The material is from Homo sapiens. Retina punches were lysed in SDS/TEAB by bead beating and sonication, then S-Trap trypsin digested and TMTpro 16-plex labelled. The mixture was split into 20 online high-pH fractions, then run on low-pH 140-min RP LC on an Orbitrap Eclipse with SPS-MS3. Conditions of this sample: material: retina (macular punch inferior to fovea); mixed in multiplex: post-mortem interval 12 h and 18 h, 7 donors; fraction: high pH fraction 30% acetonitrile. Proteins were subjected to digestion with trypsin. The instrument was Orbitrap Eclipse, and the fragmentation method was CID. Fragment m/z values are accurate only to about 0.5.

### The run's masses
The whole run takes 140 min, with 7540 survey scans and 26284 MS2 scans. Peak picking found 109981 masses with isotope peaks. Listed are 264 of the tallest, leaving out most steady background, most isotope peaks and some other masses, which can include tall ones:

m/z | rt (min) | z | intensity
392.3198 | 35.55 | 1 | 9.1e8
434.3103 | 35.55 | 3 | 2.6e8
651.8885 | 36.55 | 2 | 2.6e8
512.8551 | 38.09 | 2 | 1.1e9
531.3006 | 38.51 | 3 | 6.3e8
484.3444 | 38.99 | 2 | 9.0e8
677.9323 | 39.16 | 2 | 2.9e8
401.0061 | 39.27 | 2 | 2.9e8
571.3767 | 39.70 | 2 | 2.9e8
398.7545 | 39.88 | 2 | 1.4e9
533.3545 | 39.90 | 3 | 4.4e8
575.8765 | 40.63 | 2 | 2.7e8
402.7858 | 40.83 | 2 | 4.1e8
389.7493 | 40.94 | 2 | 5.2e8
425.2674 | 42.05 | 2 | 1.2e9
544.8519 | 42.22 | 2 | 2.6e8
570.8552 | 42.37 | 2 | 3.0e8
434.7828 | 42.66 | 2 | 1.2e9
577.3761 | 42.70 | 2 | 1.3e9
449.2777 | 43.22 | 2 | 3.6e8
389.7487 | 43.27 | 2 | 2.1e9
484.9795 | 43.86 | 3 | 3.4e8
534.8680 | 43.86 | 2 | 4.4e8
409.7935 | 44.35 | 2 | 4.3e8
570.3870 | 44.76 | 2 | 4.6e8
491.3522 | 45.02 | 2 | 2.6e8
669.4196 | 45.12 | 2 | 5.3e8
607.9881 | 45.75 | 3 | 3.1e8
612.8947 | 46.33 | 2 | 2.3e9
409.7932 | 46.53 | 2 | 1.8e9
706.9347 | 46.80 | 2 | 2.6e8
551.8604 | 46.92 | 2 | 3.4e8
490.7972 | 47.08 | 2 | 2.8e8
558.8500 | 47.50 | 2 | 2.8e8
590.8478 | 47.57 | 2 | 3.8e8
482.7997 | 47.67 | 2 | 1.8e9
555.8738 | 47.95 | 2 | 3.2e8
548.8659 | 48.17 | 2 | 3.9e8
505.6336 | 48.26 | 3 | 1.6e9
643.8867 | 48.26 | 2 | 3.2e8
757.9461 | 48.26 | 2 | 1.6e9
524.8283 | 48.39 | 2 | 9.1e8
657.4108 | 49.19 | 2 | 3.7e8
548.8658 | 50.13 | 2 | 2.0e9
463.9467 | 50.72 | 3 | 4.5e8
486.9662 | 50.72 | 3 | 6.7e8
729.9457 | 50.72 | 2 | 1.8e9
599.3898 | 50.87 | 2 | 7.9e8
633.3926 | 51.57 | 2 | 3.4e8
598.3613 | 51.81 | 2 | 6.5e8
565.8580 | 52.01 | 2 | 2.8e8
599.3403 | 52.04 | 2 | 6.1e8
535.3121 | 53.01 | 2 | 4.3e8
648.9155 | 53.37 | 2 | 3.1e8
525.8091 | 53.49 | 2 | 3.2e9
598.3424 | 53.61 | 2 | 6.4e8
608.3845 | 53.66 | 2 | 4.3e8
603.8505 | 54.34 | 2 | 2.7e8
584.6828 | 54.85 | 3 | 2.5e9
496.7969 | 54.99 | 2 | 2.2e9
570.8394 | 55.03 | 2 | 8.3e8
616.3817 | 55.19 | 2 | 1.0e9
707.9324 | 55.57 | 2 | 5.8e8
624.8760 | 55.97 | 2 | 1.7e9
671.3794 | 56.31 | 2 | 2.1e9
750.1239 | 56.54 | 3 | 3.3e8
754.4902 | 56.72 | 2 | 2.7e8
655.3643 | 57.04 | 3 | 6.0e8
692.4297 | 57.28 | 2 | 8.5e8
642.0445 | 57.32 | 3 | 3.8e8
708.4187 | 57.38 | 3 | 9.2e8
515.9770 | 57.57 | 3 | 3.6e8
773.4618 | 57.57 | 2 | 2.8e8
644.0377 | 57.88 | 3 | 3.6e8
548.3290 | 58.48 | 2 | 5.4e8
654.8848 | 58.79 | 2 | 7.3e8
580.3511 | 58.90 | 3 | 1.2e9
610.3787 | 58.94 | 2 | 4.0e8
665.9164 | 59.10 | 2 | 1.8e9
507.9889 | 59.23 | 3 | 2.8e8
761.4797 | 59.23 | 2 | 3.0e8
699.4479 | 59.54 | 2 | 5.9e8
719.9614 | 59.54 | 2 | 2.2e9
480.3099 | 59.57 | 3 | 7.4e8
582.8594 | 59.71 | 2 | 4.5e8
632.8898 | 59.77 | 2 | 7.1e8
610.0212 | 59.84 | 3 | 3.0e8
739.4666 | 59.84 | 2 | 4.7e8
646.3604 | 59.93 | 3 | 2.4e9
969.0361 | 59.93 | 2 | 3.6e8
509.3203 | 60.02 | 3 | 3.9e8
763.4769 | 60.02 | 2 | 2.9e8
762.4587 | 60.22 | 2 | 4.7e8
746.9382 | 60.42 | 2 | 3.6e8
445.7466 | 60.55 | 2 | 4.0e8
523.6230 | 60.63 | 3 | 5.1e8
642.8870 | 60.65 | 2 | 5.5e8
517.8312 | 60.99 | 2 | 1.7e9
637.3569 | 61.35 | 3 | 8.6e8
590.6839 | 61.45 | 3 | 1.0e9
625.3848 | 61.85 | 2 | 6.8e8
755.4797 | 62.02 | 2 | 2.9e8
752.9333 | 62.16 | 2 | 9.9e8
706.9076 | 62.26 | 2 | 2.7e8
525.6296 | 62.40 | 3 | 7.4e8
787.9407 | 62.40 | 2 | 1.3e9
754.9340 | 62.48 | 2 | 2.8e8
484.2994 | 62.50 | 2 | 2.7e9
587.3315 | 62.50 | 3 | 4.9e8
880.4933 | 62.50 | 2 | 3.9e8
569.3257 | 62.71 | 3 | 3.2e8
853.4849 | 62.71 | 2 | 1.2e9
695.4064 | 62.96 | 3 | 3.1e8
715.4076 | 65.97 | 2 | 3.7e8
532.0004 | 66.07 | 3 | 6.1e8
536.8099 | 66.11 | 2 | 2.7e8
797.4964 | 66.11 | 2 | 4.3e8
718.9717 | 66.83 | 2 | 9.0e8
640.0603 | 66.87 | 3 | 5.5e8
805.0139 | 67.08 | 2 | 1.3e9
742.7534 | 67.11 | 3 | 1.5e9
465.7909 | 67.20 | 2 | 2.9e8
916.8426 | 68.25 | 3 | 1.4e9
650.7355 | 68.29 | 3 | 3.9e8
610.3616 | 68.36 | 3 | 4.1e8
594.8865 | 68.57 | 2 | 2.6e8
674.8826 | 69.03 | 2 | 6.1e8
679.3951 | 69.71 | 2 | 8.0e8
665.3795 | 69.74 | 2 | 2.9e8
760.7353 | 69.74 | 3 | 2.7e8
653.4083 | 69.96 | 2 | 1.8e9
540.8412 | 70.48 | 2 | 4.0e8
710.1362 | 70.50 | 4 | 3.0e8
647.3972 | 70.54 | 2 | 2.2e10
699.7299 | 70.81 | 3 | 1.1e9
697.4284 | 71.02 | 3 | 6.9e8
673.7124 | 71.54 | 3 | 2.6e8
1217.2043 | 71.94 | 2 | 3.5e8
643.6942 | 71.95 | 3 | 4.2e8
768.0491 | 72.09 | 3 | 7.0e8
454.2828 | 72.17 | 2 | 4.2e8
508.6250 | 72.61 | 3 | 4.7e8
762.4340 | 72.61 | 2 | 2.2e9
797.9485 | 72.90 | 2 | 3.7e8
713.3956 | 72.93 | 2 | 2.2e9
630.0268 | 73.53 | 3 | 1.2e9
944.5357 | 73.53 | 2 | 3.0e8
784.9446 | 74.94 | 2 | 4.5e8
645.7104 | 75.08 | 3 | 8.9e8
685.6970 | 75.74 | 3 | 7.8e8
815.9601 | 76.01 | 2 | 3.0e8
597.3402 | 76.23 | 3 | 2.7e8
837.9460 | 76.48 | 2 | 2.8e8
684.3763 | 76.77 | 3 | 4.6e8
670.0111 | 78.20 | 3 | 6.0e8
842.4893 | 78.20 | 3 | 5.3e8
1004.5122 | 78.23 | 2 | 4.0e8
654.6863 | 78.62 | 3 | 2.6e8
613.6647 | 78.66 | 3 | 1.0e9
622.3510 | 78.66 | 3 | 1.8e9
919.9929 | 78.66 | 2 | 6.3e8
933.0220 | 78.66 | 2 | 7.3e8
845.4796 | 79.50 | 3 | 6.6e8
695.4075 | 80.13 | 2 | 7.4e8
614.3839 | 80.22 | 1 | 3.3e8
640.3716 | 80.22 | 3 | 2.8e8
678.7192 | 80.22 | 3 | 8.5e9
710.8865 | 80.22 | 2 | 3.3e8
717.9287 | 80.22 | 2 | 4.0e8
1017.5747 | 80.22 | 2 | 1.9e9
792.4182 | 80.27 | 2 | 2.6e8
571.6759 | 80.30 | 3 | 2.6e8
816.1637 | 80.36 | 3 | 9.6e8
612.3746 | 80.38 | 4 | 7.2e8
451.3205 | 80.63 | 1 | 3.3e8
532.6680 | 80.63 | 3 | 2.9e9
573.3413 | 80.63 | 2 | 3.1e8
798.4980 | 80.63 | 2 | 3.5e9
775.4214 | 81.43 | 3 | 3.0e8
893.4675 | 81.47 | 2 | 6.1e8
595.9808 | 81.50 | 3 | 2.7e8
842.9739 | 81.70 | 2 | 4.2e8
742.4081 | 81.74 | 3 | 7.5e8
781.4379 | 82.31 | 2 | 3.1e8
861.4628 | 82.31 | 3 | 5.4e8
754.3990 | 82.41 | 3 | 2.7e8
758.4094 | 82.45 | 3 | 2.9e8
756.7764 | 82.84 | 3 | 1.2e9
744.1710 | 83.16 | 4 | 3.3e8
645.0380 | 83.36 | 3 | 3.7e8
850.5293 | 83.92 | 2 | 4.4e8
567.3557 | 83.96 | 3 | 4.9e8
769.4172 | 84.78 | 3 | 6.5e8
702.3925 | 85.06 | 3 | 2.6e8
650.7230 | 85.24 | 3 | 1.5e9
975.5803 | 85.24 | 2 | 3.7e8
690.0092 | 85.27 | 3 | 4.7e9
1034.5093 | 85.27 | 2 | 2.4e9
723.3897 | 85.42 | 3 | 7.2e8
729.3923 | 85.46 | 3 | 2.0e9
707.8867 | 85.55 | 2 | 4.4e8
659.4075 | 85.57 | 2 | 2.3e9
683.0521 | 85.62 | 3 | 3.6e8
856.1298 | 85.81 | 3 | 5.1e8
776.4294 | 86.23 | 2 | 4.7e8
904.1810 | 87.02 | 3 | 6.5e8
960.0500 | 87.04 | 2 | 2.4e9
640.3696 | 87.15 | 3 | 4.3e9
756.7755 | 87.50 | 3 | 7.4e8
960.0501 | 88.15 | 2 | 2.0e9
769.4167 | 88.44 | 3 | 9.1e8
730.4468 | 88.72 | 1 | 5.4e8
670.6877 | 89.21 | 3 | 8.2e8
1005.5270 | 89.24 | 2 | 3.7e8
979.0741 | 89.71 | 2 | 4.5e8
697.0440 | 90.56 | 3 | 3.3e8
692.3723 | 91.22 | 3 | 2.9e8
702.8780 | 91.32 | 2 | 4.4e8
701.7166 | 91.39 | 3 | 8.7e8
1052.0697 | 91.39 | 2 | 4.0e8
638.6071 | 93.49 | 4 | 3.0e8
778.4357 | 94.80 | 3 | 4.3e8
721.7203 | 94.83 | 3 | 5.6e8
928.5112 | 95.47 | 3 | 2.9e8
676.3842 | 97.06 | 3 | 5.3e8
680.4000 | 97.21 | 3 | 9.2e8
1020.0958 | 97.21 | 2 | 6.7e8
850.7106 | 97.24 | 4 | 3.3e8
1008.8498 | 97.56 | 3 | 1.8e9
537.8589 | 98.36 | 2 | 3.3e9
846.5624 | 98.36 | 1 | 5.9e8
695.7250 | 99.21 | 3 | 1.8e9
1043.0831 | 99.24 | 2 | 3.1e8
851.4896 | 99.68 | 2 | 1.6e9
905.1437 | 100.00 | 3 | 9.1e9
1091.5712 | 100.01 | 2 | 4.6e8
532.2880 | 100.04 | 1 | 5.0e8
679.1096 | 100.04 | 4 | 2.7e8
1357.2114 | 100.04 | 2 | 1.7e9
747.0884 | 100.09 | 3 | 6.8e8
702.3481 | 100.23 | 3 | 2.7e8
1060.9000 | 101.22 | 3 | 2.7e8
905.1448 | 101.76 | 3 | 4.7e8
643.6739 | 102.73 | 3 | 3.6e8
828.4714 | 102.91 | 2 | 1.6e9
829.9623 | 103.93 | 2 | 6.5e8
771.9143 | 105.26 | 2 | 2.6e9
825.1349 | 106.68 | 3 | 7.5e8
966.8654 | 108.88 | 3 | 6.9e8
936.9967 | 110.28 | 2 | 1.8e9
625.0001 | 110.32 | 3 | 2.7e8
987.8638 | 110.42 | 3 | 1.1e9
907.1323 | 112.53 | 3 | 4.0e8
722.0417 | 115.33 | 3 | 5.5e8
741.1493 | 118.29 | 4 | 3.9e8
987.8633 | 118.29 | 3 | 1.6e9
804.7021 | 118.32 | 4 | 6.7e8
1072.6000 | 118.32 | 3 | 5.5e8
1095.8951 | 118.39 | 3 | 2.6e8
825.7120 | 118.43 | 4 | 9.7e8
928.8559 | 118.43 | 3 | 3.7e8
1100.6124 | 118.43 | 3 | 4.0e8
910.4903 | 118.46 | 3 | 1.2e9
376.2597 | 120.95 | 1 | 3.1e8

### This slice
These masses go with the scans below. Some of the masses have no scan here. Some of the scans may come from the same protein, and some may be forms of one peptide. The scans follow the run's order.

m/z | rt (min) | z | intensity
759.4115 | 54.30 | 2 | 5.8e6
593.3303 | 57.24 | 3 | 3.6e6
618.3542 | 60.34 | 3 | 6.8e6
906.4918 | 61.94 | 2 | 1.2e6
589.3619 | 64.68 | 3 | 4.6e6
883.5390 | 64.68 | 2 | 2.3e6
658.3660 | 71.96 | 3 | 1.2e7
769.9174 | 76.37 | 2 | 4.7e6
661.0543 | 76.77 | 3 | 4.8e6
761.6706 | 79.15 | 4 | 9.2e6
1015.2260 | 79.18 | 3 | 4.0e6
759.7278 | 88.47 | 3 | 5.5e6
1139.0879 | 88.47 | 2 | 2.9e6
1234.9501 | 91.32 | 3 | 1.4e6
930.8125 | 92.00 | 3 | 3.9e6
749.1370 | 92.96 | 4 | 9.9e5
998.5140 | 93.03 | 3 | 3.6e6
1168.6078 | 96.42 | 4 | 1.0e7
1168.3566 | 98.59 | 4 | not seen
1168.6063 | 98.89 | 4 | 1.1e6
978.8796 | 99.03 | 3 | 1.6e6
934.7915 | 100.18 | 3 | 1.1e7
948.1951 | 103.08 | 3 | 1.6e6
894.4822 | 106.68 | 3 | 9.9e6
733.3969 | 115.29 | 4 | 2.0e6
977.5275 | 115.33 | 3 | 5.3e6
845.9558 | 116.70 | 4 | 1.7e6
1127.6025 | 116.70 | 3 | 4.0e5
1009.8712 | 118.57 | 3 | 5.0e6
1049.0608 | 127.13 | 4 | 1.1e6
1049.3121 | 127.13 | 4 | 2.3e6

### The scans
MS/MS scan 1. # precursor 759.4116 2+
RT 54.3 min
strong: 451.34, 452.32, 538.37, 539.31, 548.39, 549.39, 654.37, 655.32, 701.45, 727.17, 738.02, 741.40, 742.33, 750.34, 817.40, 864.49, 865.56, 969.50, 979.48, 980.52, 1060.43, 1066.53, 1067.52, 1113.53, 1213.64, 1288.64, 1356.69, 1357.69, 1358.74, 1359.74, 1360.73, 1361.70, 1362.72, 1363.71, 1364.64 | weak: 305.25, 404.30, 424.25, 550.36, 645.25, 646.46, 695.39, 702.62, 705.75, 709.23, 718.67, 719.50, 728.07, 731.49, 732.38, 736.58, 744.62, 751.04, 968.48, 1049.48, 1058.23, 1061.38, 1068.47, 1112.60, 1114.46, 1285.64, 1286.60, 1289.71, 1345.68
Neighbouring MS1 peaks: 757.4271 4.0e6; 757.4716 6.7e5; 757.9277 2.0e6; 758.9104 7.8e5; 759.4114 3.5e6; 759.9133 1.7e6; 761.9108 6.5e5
Match: [TMTpro]-FSDYYSK[TMTpro]
How sure: 0.99
From: Potassium voltage-gated channel subfamily V member 2 (KCNV2, Q8TDN2)
Fragment ions: 424.25 = a1, 451.34 = y1, 452.32 = b1, 538.37 = y2, 539.31 = b2, 654.37 = b3, 655.32 = b3 M+1, 701.45 = y3, 702.62 = y3 M+1, 750.34 = p-H2O++, 817.40 = b4, 864.49 = y4, 865.56 = y4 M+1, 979.48 = y5, 980.52 = b5, 1066.53 = y6, 1067.52 = b6, 1068.47 = b6 M+1

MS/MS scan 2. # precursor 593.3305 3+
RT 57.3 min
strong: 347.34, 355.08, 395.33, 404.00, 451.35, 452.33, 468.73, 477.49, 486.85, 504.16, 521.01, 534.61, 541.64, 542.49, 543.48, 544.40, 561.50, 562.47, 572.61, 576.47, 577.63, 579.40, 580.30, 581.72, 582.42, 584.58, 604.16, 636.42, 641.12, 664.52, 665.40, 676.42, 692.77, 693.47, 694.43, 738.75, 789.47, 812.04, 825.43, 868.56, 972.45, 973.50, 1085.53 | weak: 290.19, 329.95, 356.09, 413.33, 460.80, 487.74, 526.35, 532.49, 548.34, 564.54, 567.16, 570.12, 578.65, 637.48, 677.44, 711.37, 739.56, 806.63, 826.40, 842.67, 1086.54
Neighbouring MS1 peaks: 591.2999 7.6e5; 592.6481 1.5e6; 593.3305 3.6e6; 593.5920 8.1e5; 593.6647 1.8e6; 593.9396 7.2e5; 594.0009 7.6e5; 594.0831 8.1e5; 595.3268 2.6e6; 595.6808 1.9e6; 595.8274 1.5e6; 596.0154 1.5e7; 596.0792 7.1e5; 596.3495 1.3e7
Match: [TMTpro]-ENYNFLNQK[TMTpro]
How sure: 0.99
From: Regulator of G-protein signaling 9 (RGS9, O75916)
Fragment ions: 290.19 = y2++, 404.00 = y4++, 413.33 = b4++, 451.35 = y1, 452.33 = y1 M+1, 477.49 = y5++, 486.85 = b5++, 534.61 = y6++ or b6-H2O++, 543.48 = b6++, 548.34 = b2, 579.40 = y2, 580.30 = y2 M+1, 664.52 = b8++, 676.42 = y3-NH3, 677.44 = y3-NH3 M+1, 693.47 = y3, 694.43 = y3 M+1, 711.37 = b3, 789.47 = y4-NH3, 806.63 = y4, 825.43 = b4, 826.40 = b4 M+1, 972.45 = b5, 973.50 = b5 M+1, 1085.53 = b6, 1086.54 = b6 M+1

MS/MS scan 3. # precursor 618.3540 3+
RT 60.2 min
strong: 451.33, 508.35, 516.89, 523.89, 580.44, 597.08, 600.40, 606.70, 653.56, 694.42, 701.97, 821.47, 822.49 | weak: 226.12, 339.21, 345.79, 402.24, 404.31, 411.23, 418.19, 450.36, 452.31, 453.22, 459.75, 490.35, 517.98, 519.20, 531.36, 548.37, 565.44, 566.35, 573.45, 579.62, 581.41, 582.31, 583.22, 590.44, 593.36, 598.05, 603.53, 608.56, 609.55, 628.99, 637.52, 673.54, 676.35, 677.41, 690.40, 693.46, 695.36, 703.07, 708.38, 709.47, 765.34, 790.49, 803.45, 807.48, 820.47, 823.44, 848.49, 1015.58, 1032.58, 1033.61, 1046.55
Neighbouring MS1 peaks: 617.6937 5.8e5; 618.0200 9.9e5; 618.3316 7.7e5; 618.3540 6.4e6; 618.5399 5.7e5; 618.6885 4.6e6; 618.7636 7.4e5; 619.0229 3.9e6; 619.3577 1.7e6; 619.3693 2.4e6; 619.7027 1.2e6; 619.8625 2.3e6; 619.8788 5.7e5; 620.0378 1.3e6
Match: [TMTpro]-NAMSLPQLNEK[TMTpro]
How sure: 0.99
From: Cdc42 effector protein 4 (CDC42EP4, Q9H3Q1)
Fragment ions: 402.24 = b5-H2O++, 404.31 = y4++, 411.23 = b5++, 451.33 = y1, 452.31 = y1 M+1, 490.35 = b2, 516.89 = y6++, 523.89 = b7++, 573.45 = y7++, 580.44 = y2 or b8++, 593.36 = a3, 677.41 = y3-NH3, 690.40 = b4-H2O, 694.42 = y3, 695.36 = y3 M+1, 701.97 = b10++, 708.38 = b4, 709.47 = b4 M+1, 790.49 = y4-NH3, 803.45 = b5-H2O, 807.48 = y4, 821.47 = b5, 822.49 = b5 M+1, 1032.58 = y6, 1033.61 = y6 M+1, 1046.55 = b7

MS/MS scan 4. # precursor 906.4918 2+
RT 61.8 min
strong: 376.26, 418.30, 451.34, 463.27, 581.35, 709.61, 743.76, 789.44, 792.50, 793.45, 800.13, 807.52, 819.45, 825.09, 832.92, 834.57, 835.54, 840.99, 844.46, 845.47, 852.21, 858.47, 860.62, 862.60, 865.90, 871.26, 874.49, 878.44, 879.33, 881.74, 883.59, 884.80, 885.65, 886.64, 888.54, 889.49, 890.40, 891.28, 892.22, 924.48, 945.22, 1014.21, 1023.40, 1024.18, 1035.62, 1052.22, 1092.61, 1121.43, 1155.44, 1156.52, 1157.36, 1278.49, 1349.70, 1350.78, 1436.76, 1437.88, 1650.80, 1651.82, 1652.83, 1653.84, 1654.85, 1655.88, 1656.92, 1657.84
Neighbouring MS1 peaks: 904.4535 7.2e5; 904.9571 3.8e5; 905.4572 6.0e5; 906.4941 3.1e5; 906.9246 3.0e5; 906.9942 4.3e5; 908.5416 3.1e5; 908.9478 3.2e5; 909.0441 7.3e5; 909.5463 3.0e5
Match: [TMTpro]-ASPTQVFFNGANVR
How sure: 0.60
From: ATP synthase F(1) complex subunit delta, mitochondrial (ATP5F1D, P30049), if the peptide is right
Fragment ions: 376.26 = b1, 463.27 = b2, 789.44 = b5, 860.62 = a6, 888.54 = b6, 889.49 = b6 M+1, 924.48 = y8, 1023.40 = y9, 1035.62 = b7, 1349.70 = y12, 1350.78 = y12 M+1, 1436.76 = y13, 1437.88 = y13 M+1

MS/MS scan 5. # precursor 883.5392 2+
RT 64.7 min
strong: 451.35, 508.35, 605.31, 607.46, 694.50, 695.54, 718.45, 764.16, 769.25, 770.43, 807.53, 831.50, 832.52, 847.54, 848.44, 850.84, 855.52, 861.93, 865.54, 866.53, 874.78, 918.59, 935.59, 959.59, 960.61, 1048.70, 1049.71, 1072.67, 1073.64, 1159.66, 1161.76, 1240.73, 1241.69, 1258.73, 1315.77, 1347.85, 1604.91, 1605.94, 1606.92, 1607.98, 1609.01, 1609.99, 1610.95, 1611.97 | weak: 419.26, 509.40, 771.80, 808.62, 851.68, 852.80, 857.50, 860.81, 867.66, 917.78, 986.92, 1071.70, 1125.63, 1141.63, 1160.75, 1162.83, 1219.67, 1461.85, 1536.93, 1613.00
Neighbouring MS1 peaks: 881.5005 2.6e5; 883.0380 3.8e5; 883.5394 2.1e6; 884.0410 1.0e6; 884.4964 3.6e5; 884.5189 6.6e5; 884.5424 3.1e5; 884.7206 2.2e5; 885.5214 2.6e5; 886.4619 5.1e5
Match: [TMTpro]-NGEILQISVGK[TMTpro]
How sure: 0.99
From: Thioredoxin-related transmembrane protein 4 (TMX4, Q9H1E5)
Fragment ions: 419.26 = b1, 451.35 = y1, 508.35 = y2, 509.40 = y2 M+1, 605.31 = b3, 607.46 = y3, 694.50 = y4, 695.54 = y4 M+1, 718.45 = b4, 807.53 = y5, 808.62 = y5 M+1, 831.50 = b5, 832.52 = b5 M+1, 874.78 = p-H2O++, 917.78 = y6-H2O, 918.59 = y6-NH3, 935.59 = y6, 959.59 = b6, 960.61 = b6 M+1, 1048.70 = y7, 1049.71 = y7 M+1, 1072.67 = b7, 1073.64 = b7 M+1, 1141.63 = b8-H2O, 1159.66 = b8, 1160.75 = b8 M+1, 1161.76 = y8, 1162.83 = y8 M+1, 1240.73 = b9-H2O, 1258.73 = b9, 1315.77 = b10, 1347.85 = y10

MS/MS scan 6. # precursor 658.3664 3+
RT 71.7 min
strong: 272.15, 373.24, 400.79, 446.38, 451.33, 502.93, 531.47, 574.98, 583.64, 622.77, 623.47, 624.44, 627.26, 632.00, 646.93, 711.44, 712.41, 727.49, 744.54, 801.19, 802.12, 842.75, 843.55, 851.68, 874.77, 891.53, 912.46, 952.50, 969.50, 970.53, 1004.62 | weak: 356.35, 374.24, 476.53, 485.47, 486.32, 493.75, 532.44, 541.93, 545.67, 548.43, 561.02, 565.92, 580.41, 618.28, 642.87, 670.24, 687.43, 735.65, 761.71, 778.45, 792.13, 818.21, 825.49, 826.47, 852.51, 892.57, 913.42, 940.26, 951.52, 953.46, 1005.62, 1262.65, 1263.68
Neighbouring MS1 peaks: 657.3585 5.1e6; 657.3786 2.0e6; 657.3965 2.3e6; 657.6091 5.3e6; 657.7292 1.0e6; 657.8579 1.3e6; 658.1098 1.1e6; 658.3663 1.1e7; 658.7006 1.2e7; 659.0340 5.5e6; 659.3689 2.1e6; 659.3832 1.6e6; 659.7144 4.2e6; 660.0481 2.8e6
Match: [TMTpro]-IAEC[Carbamidomethyl]LLGSNPQLTPR
How sure: 0.99
From: Potassium voltage-gated channel subfamily V member 2 (KCNV2, Q8TDN2)
Fragment ions: 272.15 = y2, 373.24 = y3, 374.24 = y3 M+1, 446.38 = b5++, 485.47 = y9++, 502.93 = b6++, 531.47 = b7++, 541.93 = y10++, 565.92 = b8-H2O++, 574.98 = b8++, 618.28 = b3, 632.00 = b9++, 711.44 = y6, 712.41 = y6 M+1, 735.65 = b11-H2O++, 744.54 = b11++, 778.45 = b4 or y14++, 792.13 = b12-H2O++, 801.19 = b12++, 825.49 = y7, 826.47 = y7 M+1, 851.68 = b13++, 891.53 = b5, 892.57 = b5 M+1, 912.46 = y8, 913.42 = y8 M+1, 951.52 = y9-H2O, 952.50 = y9-NH3, 953.46 = y9-NH3 M+1, 969.50 = y9, 970.53 = y9 M+1, 1004.62 = b6, 1005.62 = b6 M+1, 1262.65 = b9, 1263.68 = b9 M+1

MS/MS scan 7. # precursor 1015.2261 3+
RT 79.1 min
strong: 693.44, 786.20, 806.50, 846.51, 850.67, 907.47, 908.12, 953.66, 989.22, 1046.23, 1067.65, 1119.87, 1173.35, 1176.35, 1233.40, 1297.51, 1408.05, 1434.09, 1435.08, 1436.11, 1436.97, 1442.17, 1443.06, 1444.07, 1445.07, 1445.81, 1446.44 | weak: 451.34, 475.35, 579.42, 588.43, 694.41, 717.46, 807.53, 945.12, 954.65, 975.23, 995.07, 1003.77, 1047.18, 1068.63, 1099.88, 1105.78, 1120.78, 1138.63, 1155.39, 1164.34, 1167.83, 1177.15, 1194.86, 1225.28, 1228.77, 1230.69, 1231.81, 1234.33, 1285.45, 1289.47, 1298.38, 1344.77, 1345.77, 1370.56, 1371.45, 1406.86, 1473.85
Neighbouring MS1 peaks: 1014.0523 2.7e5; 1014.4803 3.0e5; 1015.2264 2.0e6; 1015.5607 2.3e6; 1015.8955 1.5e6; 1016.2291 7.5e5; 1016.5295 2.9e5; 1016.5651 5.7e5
Relative to scan 2, the neutral mass is about 1265.69 Da heavier. Shared peaks include that scan's y1, y2, y3 and y4. Moved by the same mass, divided by the ion's charge: scan 2's b4++ to 1046.23 (b12++ here), b5++ to 1119.87 (b13++ here), b6++ to 1176.35 (b14++ here), b8++ to 1297.51 (b16++ here).
Match: [TMTpro]-GILEEYEK[TMTpro]ENYNFLNQK[TMTpro]
How sure: 0.99
From: Regulator of G-protein signaling 9 (RGS9, O75916)
Fragment ions: 451.34 = y1, 475.35 = b2, 579.42 = y2, 588.43 = b3, 693.44 = y3, 694.41 = y3 M+1, 717.46 = b4, 786.20 = b8++, 806.50 = y4, 807.53 = y4 M+1, 846.51 = b5, 850.67 = b9++, 907.47 = b10++, 953.66 = y5 or y10++, 989.22 = b11++, 1046.23 = b12++, 1067.65 = y6, 1068.63 = y6 M+1, 1099.88 = y12++, 1119.87 = b13++, 1138.63 = b7, 1164.34 = y13++, 1176.35 = b14++, 1228.77 = y14++, 1230.69 = y7, 1231.81 = y7 M+1, 1233.40 = b15++, 1285.45 = y15++, 1297.51 = b16++, 1344.77 = y8, 1345.77 = y8 M+1, 1473.85 = y9

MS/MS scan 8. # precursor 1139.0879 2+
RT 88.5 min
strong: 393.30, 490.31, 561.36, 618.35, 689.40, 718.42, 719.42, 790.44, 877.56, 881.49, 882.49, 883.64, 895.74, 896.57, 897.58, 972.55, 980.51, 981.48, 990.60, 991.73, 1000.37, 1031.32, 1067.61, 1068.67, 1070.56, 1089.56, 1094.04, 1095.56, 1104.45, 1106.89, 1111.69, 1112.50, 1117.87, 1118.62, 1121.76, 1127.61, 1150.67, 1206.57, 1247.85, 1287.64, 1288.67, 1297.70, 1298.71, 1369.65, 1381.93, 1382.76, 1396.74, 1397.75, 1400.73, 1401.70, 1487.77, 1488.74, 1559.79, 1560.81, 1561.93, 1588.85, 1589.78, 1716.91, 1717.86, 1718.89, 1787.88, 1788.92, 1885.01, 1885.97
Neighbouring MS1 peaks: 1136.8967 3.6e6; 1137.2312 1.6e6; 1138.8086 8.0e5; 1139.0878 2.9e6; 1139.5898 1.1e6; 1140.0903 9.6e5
Match: [TMTpro]-GGAAGATSLC[Carbamidomethyl]FVYPLDFAR
How sure: 0.99
From: ADP/ATP translocase 1 (SLC25A4, P12235) (or a close relative)
Fragment ions: 393.30 = y3, 490.31 = b3, 561.36 = b4, 618.35 = b5, 689.40 = b6, 718.42 = y6, 719.42 = y6 M+1, 790.44 = b7, 877.56 = b8, 881.49 = y7, 882.49 = y7 M+1, 972.55 = b9-H2O, 980.51 = y8, 981.48 = y8 M+1, 990.60 = b9, 991.73 = b9 M+1, 1127.61 = y9, 1150.67 = b10, 1287.64 = y10, 1288.67 = y10 M+1, 1297.70 = b11, 1298.71 = b11 M+1, 1396.74 = b12, 1397.75 = b12 M+1, 1400.73 = y11, 1401.70 = y11 M+1, 1487.77 = y12, 1488.74 = y12 M+1, 1559.79 = b13, 1560.81 = b13 M+1, 1588.85 = y13, 1589.78 = y13 M+1, 1716.91 = y15, 1717.86 = y15 M+1, 1787.88 = y16, 1885.01 = b16, 1885.97 = b16 M+1

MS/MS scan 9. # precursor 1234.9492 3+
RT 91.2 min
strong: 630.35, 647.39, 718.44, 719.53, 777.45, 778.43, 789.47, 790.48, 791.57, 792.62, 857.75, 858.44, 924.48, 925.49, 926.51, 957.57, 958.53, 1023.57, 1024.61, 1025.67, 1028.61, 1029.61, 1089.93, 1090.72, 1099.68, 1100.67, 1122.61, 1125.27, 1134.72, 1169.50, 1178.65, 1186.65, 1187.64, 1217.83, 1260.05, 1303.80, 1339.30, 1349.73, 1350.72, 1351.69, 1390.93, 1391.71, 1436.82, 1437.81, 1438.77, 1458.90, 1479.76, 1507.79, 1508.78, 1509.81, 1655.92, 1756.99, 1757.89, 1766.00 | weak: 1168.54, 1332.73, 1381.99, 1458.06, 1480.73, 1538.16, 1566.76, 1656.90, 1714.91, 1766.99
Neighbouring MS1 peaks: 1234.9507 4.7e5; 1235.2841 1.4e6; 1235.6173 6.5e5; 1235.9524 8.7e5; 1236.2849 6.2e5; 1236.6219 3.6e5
Match: [TMTpro]-AEAAAAPAAASGPNQMSFTFASPTQVFFNGANVR
How sure: 0.90
From: ATP synthase F(1) complex subunit delta, mitochondrial (ATP5F1D, P30049)
Fragment ions: 630.35 = y6, 647.39 = b4, 718.44 = b5, 777.45 = y7, 789.47 = b6, 790.48 = b6 M+1, 924.48 = y8, 925.49 = y8 M+1, 957.57 = b8, 958.53 = b8 M+1, 1023.57 = y9, 1028.61 = b9, 1099.68 = b10, 1100.67 = b10 M+1, 1125.27 = y20++ or b21-H2O++, 1186.65 = b11, 1187.64 = b11 M+1, 1332.73 = y12-NH3, 1349.73 = y12, 1436.82 = y13, 1437.81 = b14-NH3, 1438.77 = b14-NH3 M+1, 1458.06 = y28++, 1507.79 = y14

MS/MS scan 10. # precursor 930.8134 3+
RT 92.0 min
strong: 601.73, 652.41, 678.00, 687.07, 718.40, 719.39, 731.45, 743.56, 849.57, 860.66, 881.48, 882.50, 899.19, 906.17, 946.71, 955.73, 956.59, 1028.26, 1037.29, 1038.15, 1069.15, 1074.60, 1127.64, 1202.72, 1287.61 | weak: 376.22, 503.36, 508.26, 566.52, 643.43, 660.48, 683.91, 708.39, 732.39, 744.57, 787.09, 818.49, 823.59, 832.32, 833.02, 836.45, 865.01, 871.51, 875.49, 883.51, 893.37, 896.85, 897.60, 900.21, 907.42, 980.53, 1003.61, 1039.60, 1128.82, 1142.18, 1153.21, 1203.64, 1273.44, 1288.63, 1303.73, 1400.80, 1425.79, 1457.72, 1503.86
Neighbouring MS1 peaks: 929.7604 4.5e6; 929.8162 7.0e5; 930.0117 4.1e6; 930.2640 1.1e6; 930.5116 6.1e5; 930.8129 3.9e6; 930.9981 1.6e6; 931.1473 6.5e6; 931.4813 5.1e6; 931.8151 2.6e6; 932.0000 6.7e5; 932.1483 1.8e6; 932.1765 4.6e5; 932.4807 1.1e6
Relative to scan 8, this peptide measures about 513.26 Da heavier. Shared peaks include that scan's y6, y7, y8, y9, y10 and y11. Moved by the same mass: scan 8's b3 to 1003.61 (b9 here), b4 to 1074.60 (b10 here), b6 to 1202.72 (b12 here), b7 to 1303.73 (b13 here), b9 to 1503.86 (b15 here).
Match: [TMTpro]-AGNLASGGAAGATSLC[Carbamidomethyl]FVYPLDFAR
How sure: 0.99
From: ADP/ATP translocase 1 (SLC25A4, P12235) (or a close relative)
Fragment ions: 508.26 = y4, 601.73 = b12++, 652.41 = b13++, 660.48 = b4, 687.07 = b14-H2O++, 718.40 = y6, 719.39 = y6 M+1, 731.45 = b5, 732.39 = b5 M+1, 743.56 = b15-H2O++, 818.49 = b6, 823.59 = b16-H2O++, 875.49 = b7, 881.48 = y7, 882.50 = y7 M+1, 906.17 = b17++, 946.71 = b18-H2O++, 955.73 = b18++, 980.53 = y8, 1003.61 = b9, 1028.26 = b19-H2O++, 1037.29 = b19++, 1074.60 = b10, 1127.64 = y9, 1128.82 = y9 M+1, 1142.18 = b21++, 1202.72 = b12, 1203.64 = b12 M+1, 1287.61 = y10, 1288.63 = y10 M+1, 1303.73 = b13, 1400.80 = y11, 1503.86 = b15

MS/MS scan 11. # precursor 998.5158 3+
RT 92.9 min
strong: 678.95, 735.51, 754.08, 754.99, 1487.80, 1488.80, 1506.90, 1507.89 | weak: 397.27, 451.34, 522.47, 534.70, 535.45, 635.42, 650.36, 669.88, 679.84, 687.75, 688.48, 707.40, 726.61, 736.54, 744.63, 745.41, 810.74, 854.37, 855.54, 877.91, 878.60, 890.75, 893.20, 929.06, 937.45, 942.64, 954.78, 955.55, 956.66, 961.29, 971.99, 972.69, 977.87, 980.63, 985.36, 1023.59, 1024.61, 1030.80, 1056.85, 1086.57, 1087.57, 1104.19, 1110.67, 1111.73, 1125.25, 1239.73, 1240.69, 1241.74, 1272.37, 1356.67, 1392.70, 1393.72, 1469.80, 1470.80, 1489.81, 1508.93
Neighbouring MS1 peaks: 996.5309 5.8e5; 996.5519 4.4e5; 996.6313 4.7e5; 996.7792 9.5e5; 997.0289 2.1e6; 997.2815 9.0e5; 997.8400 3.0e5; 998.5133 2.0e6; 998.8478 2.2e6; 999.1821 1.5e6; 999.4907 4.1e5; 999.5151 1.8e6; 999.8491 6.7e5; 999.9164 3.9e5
Match: [TMTpro]-MDVGFTMSNSIPGIESPFEQAK[TMTpro]
How sure: 0.99
From: X-ray repair cross-complementing protein 5 (XRCC5, P13010)
Fragment ions: 451.34 = y1, 522.47 = y2, 678.95 = b10-H2O++, 707.40 = b4, 735.51 = b11-H2O++, 754.08 = y11++, 942.64 = b15++, 954.78 = y15++, 955.55 = b6, 956.66 = b6 M+1, 1023.59 = y6, 1024.61 = y6 M+1, 1086.57 = b7, 1110.67 = y7, 1111.73 = y7 M+1, 1239.73 = y8, 1240.69 = y8 M+1, 1356.67 = b10-H2O, 1487.80 = b11, 1488.80 = b11 M+1, 1506.90 = y11, 1507.89 = y11 M+1

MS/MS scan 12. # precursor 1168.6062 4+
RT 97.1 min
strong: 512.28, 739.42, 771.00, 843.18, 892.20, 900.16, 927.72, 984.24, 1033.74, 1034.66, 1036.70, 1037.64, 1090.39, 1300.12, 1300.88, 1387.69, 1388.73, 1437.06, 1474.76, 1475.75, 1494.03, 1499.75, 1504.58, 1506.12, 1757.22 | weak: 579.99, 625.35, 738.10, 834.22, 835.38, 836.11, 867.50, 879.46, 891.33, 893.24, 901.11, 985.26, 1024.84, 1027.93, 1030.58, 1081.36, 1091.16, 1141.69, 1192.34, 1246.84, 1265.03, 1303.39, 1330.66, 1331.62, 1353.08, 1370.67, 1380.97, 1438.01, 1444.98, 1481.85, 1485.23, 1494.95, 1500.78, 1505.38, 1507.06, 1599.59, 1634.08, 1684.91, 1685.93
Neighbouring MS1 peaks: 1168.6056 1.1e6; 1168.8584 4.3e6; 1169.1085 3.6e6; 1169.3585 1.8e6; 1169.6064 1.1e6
Match: [TMTpro]-QVFAENK[TMTpro]DEIALVLFGTDGTDNPLSGGDQYQNITVHR with an M+1 precursor
How sure: 0.80
Competing matches: [TMTpro]-QVFAENK[TMTpro]DEIALVLFGTDGTDN[Deamidated]PLSGGDQYQNITVHR (confidence 0.10)
From: X-ray repair cross-complementing protein 5 (XRCC5, P13010)
Fragment ions under the best match: 512.28 = y4, 579.99 = y9++, 625.35 = y5, 738.10 = y13++, 739.42 = y6, 771.00 = b8++, 835.38 = b9++, 843.18 = y15++, 867.50 = y7, 879.46 = b5, 892.20 = b10++, 900.16 = y16++, 927.72 = b11++, 984.24 = b12++, 1030.58 = y8, 1033.74 = b13++, 1036.70 = y19++, 1090.39 = b14++, 1141.69 = y9-NH3, 1192.34 = b16++, 1246.84 = y23++, 1300.12 = b18++, 1303.39 = y24++, 1330.66 = y11, 1331.62 = y11 M+1, 1387.69 = y12, 1388.73 = y12 M+1, 1437.06 = b21++, 1444.98 = y27++, 1474.76 = y13, 1475.75 = y13 M+1, 1494.03 = b22++, 1499.75 = b36+++, 1684.91 = y15, 1685.93 = y15 M+1, 1757.22 = b28++

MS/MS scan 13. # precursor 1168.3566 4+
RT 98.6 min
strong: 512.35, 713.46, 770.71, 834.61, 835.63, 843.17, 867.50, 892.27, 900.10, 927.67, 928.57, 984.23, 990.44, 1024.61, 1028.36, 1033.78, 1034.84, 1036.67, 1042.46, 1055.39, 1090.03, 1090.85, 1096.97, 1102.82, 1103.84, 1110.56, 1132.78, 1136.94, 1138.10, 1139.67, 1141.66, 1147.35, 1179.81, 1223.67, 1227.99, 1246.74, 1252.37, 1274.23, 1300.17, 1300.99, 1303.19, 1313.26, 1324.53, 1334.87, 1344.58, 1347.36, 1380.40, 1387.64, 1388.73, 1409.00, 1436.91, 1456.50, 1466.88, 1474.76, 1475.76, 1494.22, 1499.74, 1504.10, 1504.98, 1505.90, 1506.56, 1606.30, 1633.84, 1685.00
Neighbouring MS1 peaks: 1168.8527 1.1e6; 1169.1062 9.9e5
Match: [TMTpro]-QVFAENK[TMTpro]DEIALVLFGTDGTDNPLSGGDQYQNITVHR
How sure: 0.90
From: X-ray repair cross-complementing protein 5 (XRCC5, P13010)
Fragment ions: 512.35 = y4, 713.46 = b7++, 835.63 = b9++, 843.17 = y15++, 867.50 = y7, 892.27 = b10++, 900.10 = y16++, 927.67 = b11++, 984.23 = b12++, 1033.78 = b13++, 1036.67 = y19++, 1090.03 = b14++, 1246.74 = y23++, 1300.17 = b18++, 1303.19 = y24++, 1387.64 = y12, 1388.73 = y12 M+1, 1409.00 = y26++, 1436.91 = b21++, 1474.76 = y13, 1475.76 = y13 M+1, 1494.22 = b22++, 1499.74 = b36+++, 1685.00 = y15

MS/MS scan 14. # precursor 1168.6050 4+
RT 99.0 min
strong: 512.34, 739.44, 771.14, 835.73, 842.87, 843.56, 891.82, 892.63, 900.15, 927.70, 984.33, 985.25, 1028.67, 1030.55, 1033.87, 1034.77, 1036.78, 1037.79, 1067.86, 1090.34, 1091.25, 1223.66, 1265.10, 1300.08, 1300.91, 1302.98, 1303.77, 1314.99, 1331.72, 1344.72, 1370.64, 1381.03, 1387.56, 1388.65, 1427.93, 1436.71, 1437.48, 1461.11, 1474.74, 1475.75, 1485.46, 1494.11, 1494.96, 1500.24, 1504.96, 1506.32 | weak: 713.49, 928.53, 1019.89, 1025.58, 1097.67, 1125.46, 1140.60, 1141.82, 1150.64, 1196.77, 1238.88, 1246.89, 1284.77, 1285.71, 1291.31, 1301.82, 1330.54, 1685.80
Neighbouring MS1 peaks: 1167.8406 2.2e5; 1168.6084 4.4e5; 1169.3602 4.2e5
Match: [TMTpro]-QVFAENK[TMTpro]DEIALVLFGTDGTDNPLSGGDQYQNITVHR with an M+1 precursor
How sure: 0.40
Competing matches: [TMTpro]-QVFAENK[TMTpro]DEIALVLFGTDGTDN[Deamidated]PLSGGDQYQNITVHR (confidence 0.30)
From: X-ray repair cross-complementing protein 5 (XRCC5, P13010), if the peptide is right
Fragment ions under the best match: 512.34 = y4, 713.49 = b7++, 739.44 = y6, 771.14 = b8++, 835.73 = b9++, 842.87 = y15++, 900.15 = y16++, 927.70 = b11++, 984.33 = b12++, 1030.55 = y8, 1033.87 = b13++, 1036.78 = y19++, 1090.34 = b14++, 1140.60 = y9-H2O, 1246.89 = y23++, 1291.31 = b18-H2O++, 1300.08 = b18++, 1302.98 = y24++, 1330.54 = y11, 1387.56 = y12, 1388.65 = y12 M+1, 1427.93 = b21-H2O++, 1436.71 = b21++, 1474.74 = y13, 1475.75 = y13 M+1, 1494.11 = b22++

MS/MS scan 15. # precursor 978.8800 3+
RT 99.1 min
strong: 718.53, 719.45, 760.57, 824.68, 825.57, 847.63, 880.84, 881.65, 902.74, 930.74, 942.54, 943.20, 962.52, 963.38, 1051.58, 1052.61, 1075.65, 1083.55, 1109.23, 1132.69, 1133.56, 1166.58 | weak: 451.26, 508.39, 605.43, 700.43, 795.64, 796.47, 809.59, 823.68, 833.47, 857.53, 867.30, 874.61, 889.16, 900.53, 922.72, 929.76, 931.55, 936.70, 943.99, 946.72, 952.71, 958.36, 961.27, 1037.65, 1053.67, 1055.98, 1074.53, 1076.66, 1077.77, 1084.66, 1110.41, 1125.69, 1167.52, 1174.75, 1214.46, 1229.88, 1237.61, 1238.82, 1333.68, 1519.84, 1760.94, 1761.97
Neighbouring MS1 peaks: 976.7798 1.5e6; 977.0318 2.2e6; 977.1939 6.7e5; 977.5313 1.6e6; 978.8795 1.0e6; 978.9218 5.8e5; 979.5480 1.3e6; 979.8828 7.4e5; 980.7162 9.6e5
Match: [TMTpro]-LGETQFAPGQWAGIVLDEPIGK[TMTpro]
How sure: 0.99
From: CAP-Gly domain-containing linker protein 1 (CLIP1, P30622)
Fragment ions: 451.26 = y1, 508.39 = y2, 700.43 = y4-H2O, 718.53 = y4, 719.45 = y4 M+1, 760.57 = b11++, 824.68 = b13++, 833.47 = b5, 847.63 = y5, 880.84 = b14++, 930.74 = b15++, 942.54 = y15++, 962.52 = y6, 963.38 = y6 M+1, 1051.58 = b7 or y17++, 1075.65 = y7, 1076.66 = y7 M+1, 1109.23 = b18++, 1166.58 = y19++, 1174.75 = y8, 1214.46 = b20++, 1333.68 = b10, 1519.84 = b11, 1760.94 = b14, 1761.97 = b14 M+1

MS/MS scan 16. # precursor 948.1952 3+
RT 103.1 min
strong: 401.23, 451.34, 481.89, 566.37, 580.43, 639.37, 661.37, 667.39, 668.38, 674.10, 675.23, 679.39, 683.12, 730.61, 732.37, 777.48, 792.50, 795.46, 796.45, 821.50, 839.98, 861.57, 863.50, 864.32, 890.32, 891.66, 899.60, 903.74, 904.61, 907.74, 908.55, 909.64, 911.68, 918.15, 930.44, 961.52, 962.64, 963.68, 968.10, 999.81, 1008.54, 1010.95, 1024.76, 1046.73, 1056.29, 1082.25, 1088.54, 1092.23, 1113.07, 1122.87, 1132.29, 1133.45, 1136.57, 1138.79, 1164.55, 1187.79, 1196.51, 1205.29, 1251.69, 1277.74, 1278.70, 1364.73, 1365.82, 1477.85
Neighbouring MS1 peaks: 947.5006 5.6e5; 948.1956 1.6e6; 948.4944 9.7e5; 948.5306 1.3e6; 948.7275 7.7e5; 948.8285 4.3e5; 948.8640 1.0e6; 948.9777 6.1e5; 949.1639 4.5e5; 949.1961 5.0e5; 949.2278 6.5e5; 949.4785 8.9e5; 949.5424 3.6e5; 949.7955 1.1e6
Match: [TMTpro]-VFQLAVSDLSLNDDILQSEK[TMTpro]
How sure: 0.99
From: Glutamate receptor ionotropic, delta-1 (GRID1, Q9ULK0)
Fragment ions: 451.34 = y1, 580.43 = y2, 661.37 = b3-H2O, 667.39 = y3, 668.38 = y3 M+1, 674.10 = b10-H2O++, 679.39 = b3, 683.12 = b10++, 730.61 = b11-H2O++, 777.48 = y4-H2O, 792.50 = b4, 795.46 = y4, 839.98 = y12++, 863.50 = b5, 864.32 = b5 M+1, 908.55 = y5, 909.64 = y5 M+1, 911.68 = b14++, 962.64 = b6, 963.68 = b6 M+1, 968.10 = b15++, 1024.76 = b16++, 1088.54 = b17++, 1132.29 = b18++, 1136.57 = y7, 1164.55 = b8, 1187.79 = b19-H2O++, 1196.51 = b19++, 1251.69 = y8, 1277.74 = b9, 1278.70 = b9 M+1, 1364.73 = b10, 1365.82 = y9, 1477.85 = b11

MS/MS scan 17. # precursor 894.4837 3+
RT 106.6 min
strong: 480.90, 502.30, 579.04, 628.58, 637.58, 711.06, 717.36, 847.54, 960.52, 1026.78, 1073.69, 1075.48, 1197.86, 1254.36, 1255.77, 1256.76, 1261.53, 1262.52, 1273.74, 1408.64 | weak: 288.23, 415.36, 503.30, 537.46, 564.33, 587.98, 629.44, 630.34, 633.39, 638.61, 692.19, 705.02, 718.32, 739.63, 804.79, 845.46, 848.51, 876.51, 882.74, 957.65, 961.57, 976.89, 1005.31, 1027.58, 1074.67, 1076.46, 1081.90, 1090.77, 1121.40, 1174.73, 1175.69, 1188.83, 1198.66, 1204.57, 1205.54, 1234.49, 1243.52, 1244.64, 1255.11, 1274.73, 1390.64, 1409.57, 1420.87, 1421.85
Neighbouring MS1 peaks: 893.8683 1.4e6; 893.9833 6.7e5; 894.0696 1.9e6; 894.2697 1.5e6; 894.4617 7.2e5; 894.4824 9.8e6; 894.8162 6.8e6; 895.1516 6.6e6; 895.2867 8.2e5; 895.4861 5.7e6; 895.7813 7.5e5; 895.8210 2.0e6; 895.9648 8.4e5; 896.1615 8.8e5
Match: [TMTpro]-QTVTLLLTVFGEDDQSQDVLR
How sure: 0.99
From: E3 ubiquitin-protein ligase RNF170 (RNF170, Q96K19)
Fragment ions: 288.23 = y2, 480.90 = y8++ or b6++, 502.30 = y4, 503.30 = y4 M+1, 579.04 = b8-H2O++, 587.98 = b8++, 628.58 = b9-H2O++, 630.34 = y5, 633.39 = b3, 637.58 = b9++, 705.02 = y12++, 711.06 = b10++, 717.36 = y6, 718.32 = y6 M+1, 739.63 = b11++, 804.79 = y14++, 845.46 = y7, 847.54 = b5, 848.51 = b5 M+1, 960.52 = y8 or b6, 1026.78 = b16++, 1073.69 = b7, 1075.48 = y9, 1076.46 = y9 M+1, 1090.77 = b17++, 1174.73 = b8, 1175.69 = b8 M+1, 1197.86 = b19++, 1204.57 = y10, 1205.54 = y10 M+1, 1243.52 = y11-H2O, 1254.36 = b20++, 1255.77 = b9-H2O, 1261.53 = y11, 1262.52 = y11 M+1, 1273.74 = b9, 1274.73 = b9 M+1, 1390.64 = y12-H2O, 1408.64 = y12, 1409.57 = y12 M+1, 1420.87 = b10, 1421.85 = b10 M+1

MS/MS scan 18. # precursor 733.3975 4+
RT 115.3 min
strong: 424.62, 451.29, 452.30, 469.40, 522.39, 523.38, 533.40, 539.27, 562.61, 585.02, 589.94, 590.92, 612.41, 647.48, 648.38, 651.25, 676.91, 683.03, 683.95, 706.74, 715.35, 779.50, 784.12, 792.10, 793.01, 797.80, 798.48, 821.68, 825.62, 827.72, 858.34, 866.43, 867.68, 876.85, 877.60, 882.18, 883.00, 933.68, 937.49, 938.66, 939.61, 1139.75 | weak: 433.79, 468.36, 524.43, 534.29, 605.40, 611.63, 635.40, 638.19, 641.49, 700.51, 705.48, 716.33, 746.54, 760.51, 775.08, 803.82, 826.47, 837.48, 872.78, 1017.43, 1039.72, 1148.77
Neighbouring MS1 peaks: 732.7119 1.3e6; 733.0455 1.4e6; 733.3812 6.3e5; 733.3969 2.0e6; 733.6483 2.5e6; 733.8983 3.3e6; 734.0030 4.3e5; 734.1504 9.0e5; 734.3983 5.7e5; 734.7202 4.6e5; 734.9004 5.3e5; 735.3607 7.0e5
Match: [TMTpro]-YAPTEAQLN[Deamidated]AVDALIDSMSLAK[TMTpro]
How sure: 0.95
From: X-ray repair cross-complementing protein 5 (XRCC5, P13010)
Fragment ions: 451.29 = y1, 452.30 = y1 M+1, 468.36 = b1, 522.39 = y2, 523.38 = y2 M+1, 533.40 = b7++, 539.27 = b2, 585.02 = y8++, 589.94 = b8++, 635.40 = y3, 641.49 = y9++, 676.91 = y10++, 683.03 = b10++, 705.48 = y4-NH3, 784.12 = y12++, 825.62 = b13++, 866.43 = b5, 876.85 = y14++, 882.18 = b14++, 933.68 = y15++, 937.49 = b6, 938.66 = b15++, 1039.72 = b17++

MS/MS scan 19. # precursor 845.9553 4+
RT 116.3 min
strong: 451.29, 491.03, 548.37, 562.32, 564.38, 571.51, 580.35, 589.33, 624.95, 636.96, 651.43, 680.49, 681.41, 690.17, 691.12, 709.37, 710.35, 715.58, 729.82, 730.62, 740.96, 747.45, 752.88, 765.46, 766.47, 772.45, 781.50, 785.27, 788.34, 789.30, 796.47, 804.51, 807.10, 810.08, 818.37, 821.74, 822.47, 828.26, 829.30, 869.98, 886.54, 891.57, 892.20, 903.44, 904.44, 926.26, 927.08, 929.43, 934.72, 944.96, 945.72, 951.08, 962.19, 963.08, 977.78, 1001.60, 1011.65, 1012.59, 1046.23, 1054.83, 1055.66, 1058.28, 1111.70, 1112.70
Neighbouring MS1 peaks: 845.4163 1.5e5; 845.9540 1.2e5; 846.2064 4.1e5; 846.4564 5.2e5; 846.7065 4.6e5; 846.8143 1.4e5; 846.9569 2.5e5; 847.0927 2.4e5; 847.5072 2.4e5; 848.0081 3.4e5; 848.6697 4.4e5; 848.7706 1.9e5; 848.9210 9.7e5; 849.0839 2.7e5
Match: [TMTpro]-SEMEEALTAITEELAVSMK[TMTpro]EEK[TMTpro]
How sure: 0.99
From: Neurofilament medium polypeptide (NEFM, P07197)
Fragment ions: 451.29 = y1, 571.51 = y4++, 580.35 = y2, 636.96 = y5++, 680.49 = y6++, 709.37 = y3, 710.35 = y3 M+1, 740.96 = b11++, 765.46 = y8++, 781.50 = b4, 869.98 = b13++, 926.26 = b14++, 951.08 = y11++, 962.19 = b15++, 1001.60 = y12++, 1011.65 = b16++, 1058.28 = y13++, 1111.70 = b18-H2O++

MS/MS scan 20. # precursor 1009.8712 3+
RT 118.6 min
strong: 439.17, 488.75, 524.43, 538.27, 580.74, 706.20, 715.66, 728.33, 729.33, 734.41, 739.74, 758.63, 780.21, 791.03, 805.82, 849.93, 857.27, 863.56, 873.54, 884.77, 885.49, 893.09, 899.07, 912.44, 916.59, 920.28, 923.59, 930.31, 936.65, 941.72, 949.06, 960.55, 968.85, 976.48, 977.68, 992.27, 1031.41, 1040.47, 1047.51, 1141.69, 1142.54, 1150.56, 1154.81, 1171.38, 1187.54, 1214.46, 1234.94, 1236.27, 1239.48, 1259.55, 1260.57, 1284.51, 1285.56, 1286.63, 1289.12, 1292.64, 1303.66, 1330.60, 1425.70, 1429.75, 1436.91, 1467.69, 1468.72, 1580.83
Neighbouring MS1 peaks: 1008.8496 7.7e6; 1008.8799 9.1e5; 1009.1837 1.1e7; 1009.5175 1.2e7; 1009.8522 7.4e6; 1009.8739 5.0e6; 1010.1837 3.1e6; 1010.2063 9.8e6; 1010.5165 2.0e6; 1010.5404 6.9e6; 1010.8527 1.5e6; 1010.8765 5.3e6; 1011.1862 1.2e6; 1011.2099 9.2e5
Match: [TMTpro]-DDEAAAVALSSLIHALDDLDMVAIVR
How sure: 0.90
From: X-ray repair cross-complementing protein 5 (XRCC5, P13010)
Fragment ions: 734.41 = y13++, 791.03 = y14++, 849.93 = b14++, 884.77 = b15++, 916.59 = y8, 941.72 = b16++, 976.48 = b7, 1031.41 = y9, 1047.51 = b8, 1236.27 = b21++, 1259.55 = y11, 1260.57 = y11 M+1, 1330.60 = y12, 1429.75 = b12-H2O, 1467.69 = y13, 1468.72 = y13 M+1, 1580.83 = y14

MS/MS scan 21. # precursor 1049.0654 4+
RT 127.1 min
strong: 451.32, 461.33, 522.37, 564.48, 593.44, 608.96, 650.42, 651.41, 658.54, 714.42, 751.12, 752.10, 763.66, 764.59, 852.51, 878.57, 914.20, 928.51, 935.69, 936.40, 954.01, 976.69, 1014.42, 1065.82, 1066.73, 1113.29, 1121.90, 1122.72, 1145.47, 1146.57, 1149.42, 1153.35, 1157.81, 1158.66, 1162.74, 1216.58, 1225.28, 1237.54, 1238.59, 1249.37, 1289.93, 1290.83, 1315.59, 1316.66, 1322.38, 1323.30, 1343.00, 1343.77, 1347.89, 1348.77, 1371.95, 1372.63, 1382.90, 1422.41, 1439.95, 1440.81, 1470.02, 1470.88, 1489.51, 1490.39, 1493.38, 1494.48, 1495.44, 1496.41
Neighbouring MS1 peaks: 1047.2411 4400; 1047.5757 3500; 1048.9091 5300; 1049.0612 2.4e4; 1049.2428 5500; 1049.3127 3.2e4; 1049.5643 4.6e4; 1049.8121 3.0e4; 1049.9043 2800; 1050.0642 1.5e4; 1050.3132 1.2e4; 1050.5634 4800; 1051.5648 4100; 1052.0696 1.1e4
Match: [TMTpro]-YFVSSGSIAVNADSSVQLLAEEAVTLDMLDLGAAK[TMTpro]
How sure: 0.90
From: ATP synthase F(1) complex subunit delta, mitochondrial (ATP5F1D, P30049)
Fragment ions: 451.32 = y1, 522.37 = y2, 593.44 = y3, 650.42 = y4, 651.41 = y4 M+1, 714.42 = b3, 763.66 = y5, 878.57 = y6, 1065.82 = b18++, 1113.29 = b19-H2O++, 1122.72 = y8, 1145.47 = b8, 1146.57 = b8 M+1, 1153.35 = y19++, 1157.81 = b20++, 1216.58 = b9, 1289.93 = y22++, 1315.59 = b10, 1316.66 = b10 M+1, 1322.38 = b23++, 1371.95 = b24++, 1382.90 = y24++, 1422.41 = b25++, 1439.95 = y25++, 1470.02 = b26-H2O++, 1489.51 = y26++

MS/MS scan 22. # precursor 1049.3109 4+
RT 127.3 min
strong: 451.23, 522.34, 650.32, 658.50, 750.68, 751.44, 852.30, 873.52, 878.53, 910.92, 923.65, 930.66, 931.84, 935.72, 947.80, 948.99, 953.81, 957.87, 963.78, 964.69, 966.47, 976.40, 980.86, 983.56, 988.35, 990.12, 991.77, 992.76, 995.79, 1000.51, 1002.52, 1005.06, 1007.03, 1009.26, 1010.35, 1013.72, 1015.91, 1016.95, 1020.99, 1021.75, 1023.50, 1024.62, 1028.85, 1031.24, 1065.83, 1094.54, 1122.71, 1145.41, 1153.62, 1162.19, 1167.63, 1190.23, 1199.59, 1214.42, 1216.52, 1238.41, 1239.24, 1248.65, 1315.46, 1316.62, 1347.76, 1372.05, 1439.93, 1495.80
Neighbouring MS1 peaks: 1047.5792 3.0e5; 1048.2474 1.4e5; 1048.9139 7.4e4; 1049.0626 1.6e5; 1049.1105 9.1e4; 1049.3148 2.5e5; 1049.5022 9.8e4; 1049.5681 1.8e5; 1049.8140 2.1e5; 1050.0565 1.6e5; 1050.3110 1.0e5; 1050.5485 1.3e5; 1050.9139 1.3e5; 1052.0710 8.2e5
Match: [TMTpro]-YFVSSGSIAVNADSSVQLLAEEAVTLDMLDLGAAK[TMTpro] with an M+1 precursor
How sure: 0.75
Competing matches: [TMTpro]-YFVSSGSIAVN[Deamidated]ADSSVQLLAEEAVTLDMLDLGAAK[TMTpro] (confidence 0.10)
From: ATP synthase F(1) complex subunit delta, mitochondrial (ATP5F1D, P30049)
Fragment ions under the best match: 451.23 = y1, 522.34 = y2, 650.32 = y4, 878.53 = y6, 991.77 = y7, 992.76 = y7 M+1, 1009.26 = b17++, 1065.83 = b18++, 1122.71 = y8, 1153.62 = y19++, 1216.52 = b9, 1372.05 = b24++, 1439.93 = y25++

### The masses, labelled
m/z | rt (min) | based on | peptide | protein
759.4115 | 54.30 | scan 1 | [TMTpro]-FSDYYSK[TMTpro] | KCNV2
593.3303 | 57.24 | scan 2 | [TMTpro]-ENYNFLNQK[TMTpro] | RGS9
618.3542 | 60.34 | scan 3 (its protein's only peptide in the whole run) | [TMTpro]-NAMSLPQLNEK[TMTpro] | CDC42EP4 (rests on one peptide)
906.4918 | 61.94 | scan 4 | [TMTpro]-ASPTQVFFNGANVR (uncertain) | ATP5F1D, if the peptide is right
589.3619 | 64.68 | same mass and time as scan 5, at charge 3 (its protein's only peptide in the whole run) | [TMTpro]-NGEILQISVGK[TMTpro] | TMX4 (rests on one peptide)
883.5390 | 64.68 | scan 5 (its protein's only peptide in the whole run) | [TMTpro]-NGEILQISVGK[TMTpro] | TMX4 (rests on one peptide)
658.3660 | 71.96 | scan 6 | [TMTpro]-IAEC[Carbamidomethyl]LLGSNPQLTPR | KCNV2
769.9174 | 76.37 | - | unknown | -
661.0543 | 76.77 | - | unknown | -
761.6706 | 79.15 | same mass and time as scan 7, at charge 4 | [TMTpro]-GILEEYEK[TMTpro]ENYNFLNQK[TMTpro] | RGS9
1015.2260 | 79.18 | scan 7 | [TMTpro]-GILEEYEK[TMTpro]ENYNFLNQK[TMTpro] | RGS9
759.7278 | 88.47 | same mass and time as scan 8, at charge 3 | [TMTpro]-GGAAGATSLC[Carbamidomethyl]FVYPLDFAR | SLC25A4 (or a close relative)
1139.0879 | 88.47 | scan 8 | [TMTpro]-GGAAGATSLC[Carbamidomethyl]FVYPLDFAR | SLC25A4 (or a close relative)
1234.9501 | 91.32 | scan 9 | [TMTpro]-AEAAAAPAAASGPNQMSFTFASPTQVFFNGANVR | ATP5F1D
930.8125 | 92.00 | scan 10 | [TMTpro]-AGNLASGGAAGATSLC[Carbamidomethyl]FVYPLDFAR | SLC25A4 (or a close relative)
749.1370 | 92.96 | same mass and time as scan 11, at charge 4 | [TMTpro]-MDVGFTMSNSIPGIESPFEQAK[TMTpro] | XRCC5
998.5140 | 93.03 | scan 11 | [TMTpro]-MDVGFTMSNSIPGIESPFEQAK[TMTpro] | XRCC5
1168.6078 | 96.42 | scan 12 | [TMTpro]-QVFAENK[TMTpro]DEIALVLFGTDGTDNPLSGGDQYQNITVHR with an M+1 precursor (uncertain) | XRCC5
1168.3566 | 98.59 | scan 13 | [TMTpro]-QVFAENK[TMTpro]DEIALVLFGTDGTDNPLSGGDQYQNITVHR | XRCC5
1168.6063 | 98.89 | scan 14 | [TMTpro]-QVFAENK[TMTpro]DEIALVLFGTDGTDNPLSGGDQYQNITVHR with an M+1 precursor (only a guess) | XRCC5, if the peptide is right
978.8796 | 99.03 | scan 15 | [TMTpro]-LGETQFAPGQWAGIVLDEPIGK[TMTpro] | CLIP1
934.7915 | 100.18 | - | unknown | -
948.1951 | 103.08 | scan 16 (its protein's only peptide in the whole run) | [TMTpro]-VFQLAVSDLSLNDDILQSEK[TMTpro] | GRID1 (rests on one peptide)
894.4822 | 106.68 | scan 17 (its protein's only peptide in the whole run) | [TMTpro]-QTVTLLLTVFGEDDQSQDVLR | RNF170 (rests on one peptide)
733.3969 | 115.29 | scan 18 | [TMTpro]-YAPTEAQLN[Deamidated]AVDALIDSMSLAK[TMTpro] | XRCC5
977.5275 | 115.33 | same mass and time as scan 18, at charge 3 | [TMTpro]-YAPTEAQLN[Deamidated]AVDALIDSMSLAK[TMTpro] | XRCC5
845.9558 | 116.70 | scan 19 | [TMTpro]-SEMEEALTAITEELAVSMK[TMTpro]EEK[TMTpro] | NEFM
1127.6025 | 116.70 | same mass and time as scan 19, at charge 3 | [TMTpro]-SEMEEALTAITEELAVSMK[TMTpro]EEK[TMTpro] | NEFM
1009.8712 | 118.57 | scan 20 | [TMTpro]-DDEAAAVALSSLIHALDDLDMVAIVR | XRCC5
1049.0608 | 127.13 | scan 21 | [TMTpro]-YFVSSGSIAVNADSSVQLLAEEAVTLDMLDLGAAK[TMTpro] | ATP5F1D
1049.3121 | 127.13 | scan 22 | [TMTpro]-YFVSSGSIAVNADSSVQLLAEEAVTLDMLDLGAAK[TMTpro] with an M+1 precursor (modification uncertain) | ATP5F1D

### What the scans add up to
- Scans 1 and 6: 2 peptides of Potassium voltage-gated channel subfamily V member 2 (KCNV2, Q8TDN2). These scans cover residues 496-502 and 528-542 of its 545 residues.
- Scans 2 and 7: 2 peptides of Regulator of G-protein signaling 9 (RGS9, O75916). These scans cover residues 134-150 of its 674 residues.
- Scans 8 and 10: 2 peptides of ADP/ATP translocase 1 (SLC25A4, P12235). These scans cover residues 114-138 of its 298 residues. Each could also come from a close relative.
- Scans 9, 21 and 22: 2 peptides of ATP synthase F(1) complex subunit delta, mitochondrial (ATP5F1D, P30049). These scans cover residues 23-56 and 97-131 of its 168 residues. Scan 4 may belong here too.
- Scans 11, 12, 13, 18 and 20: 4 peptides of X-ray repair cross-complementing protein 5 (XRCC5, P13010). These scans cover residues 14-35, 45-81, 369-394 and 444-465 of its 732 residues. Scan 14 may belong here too.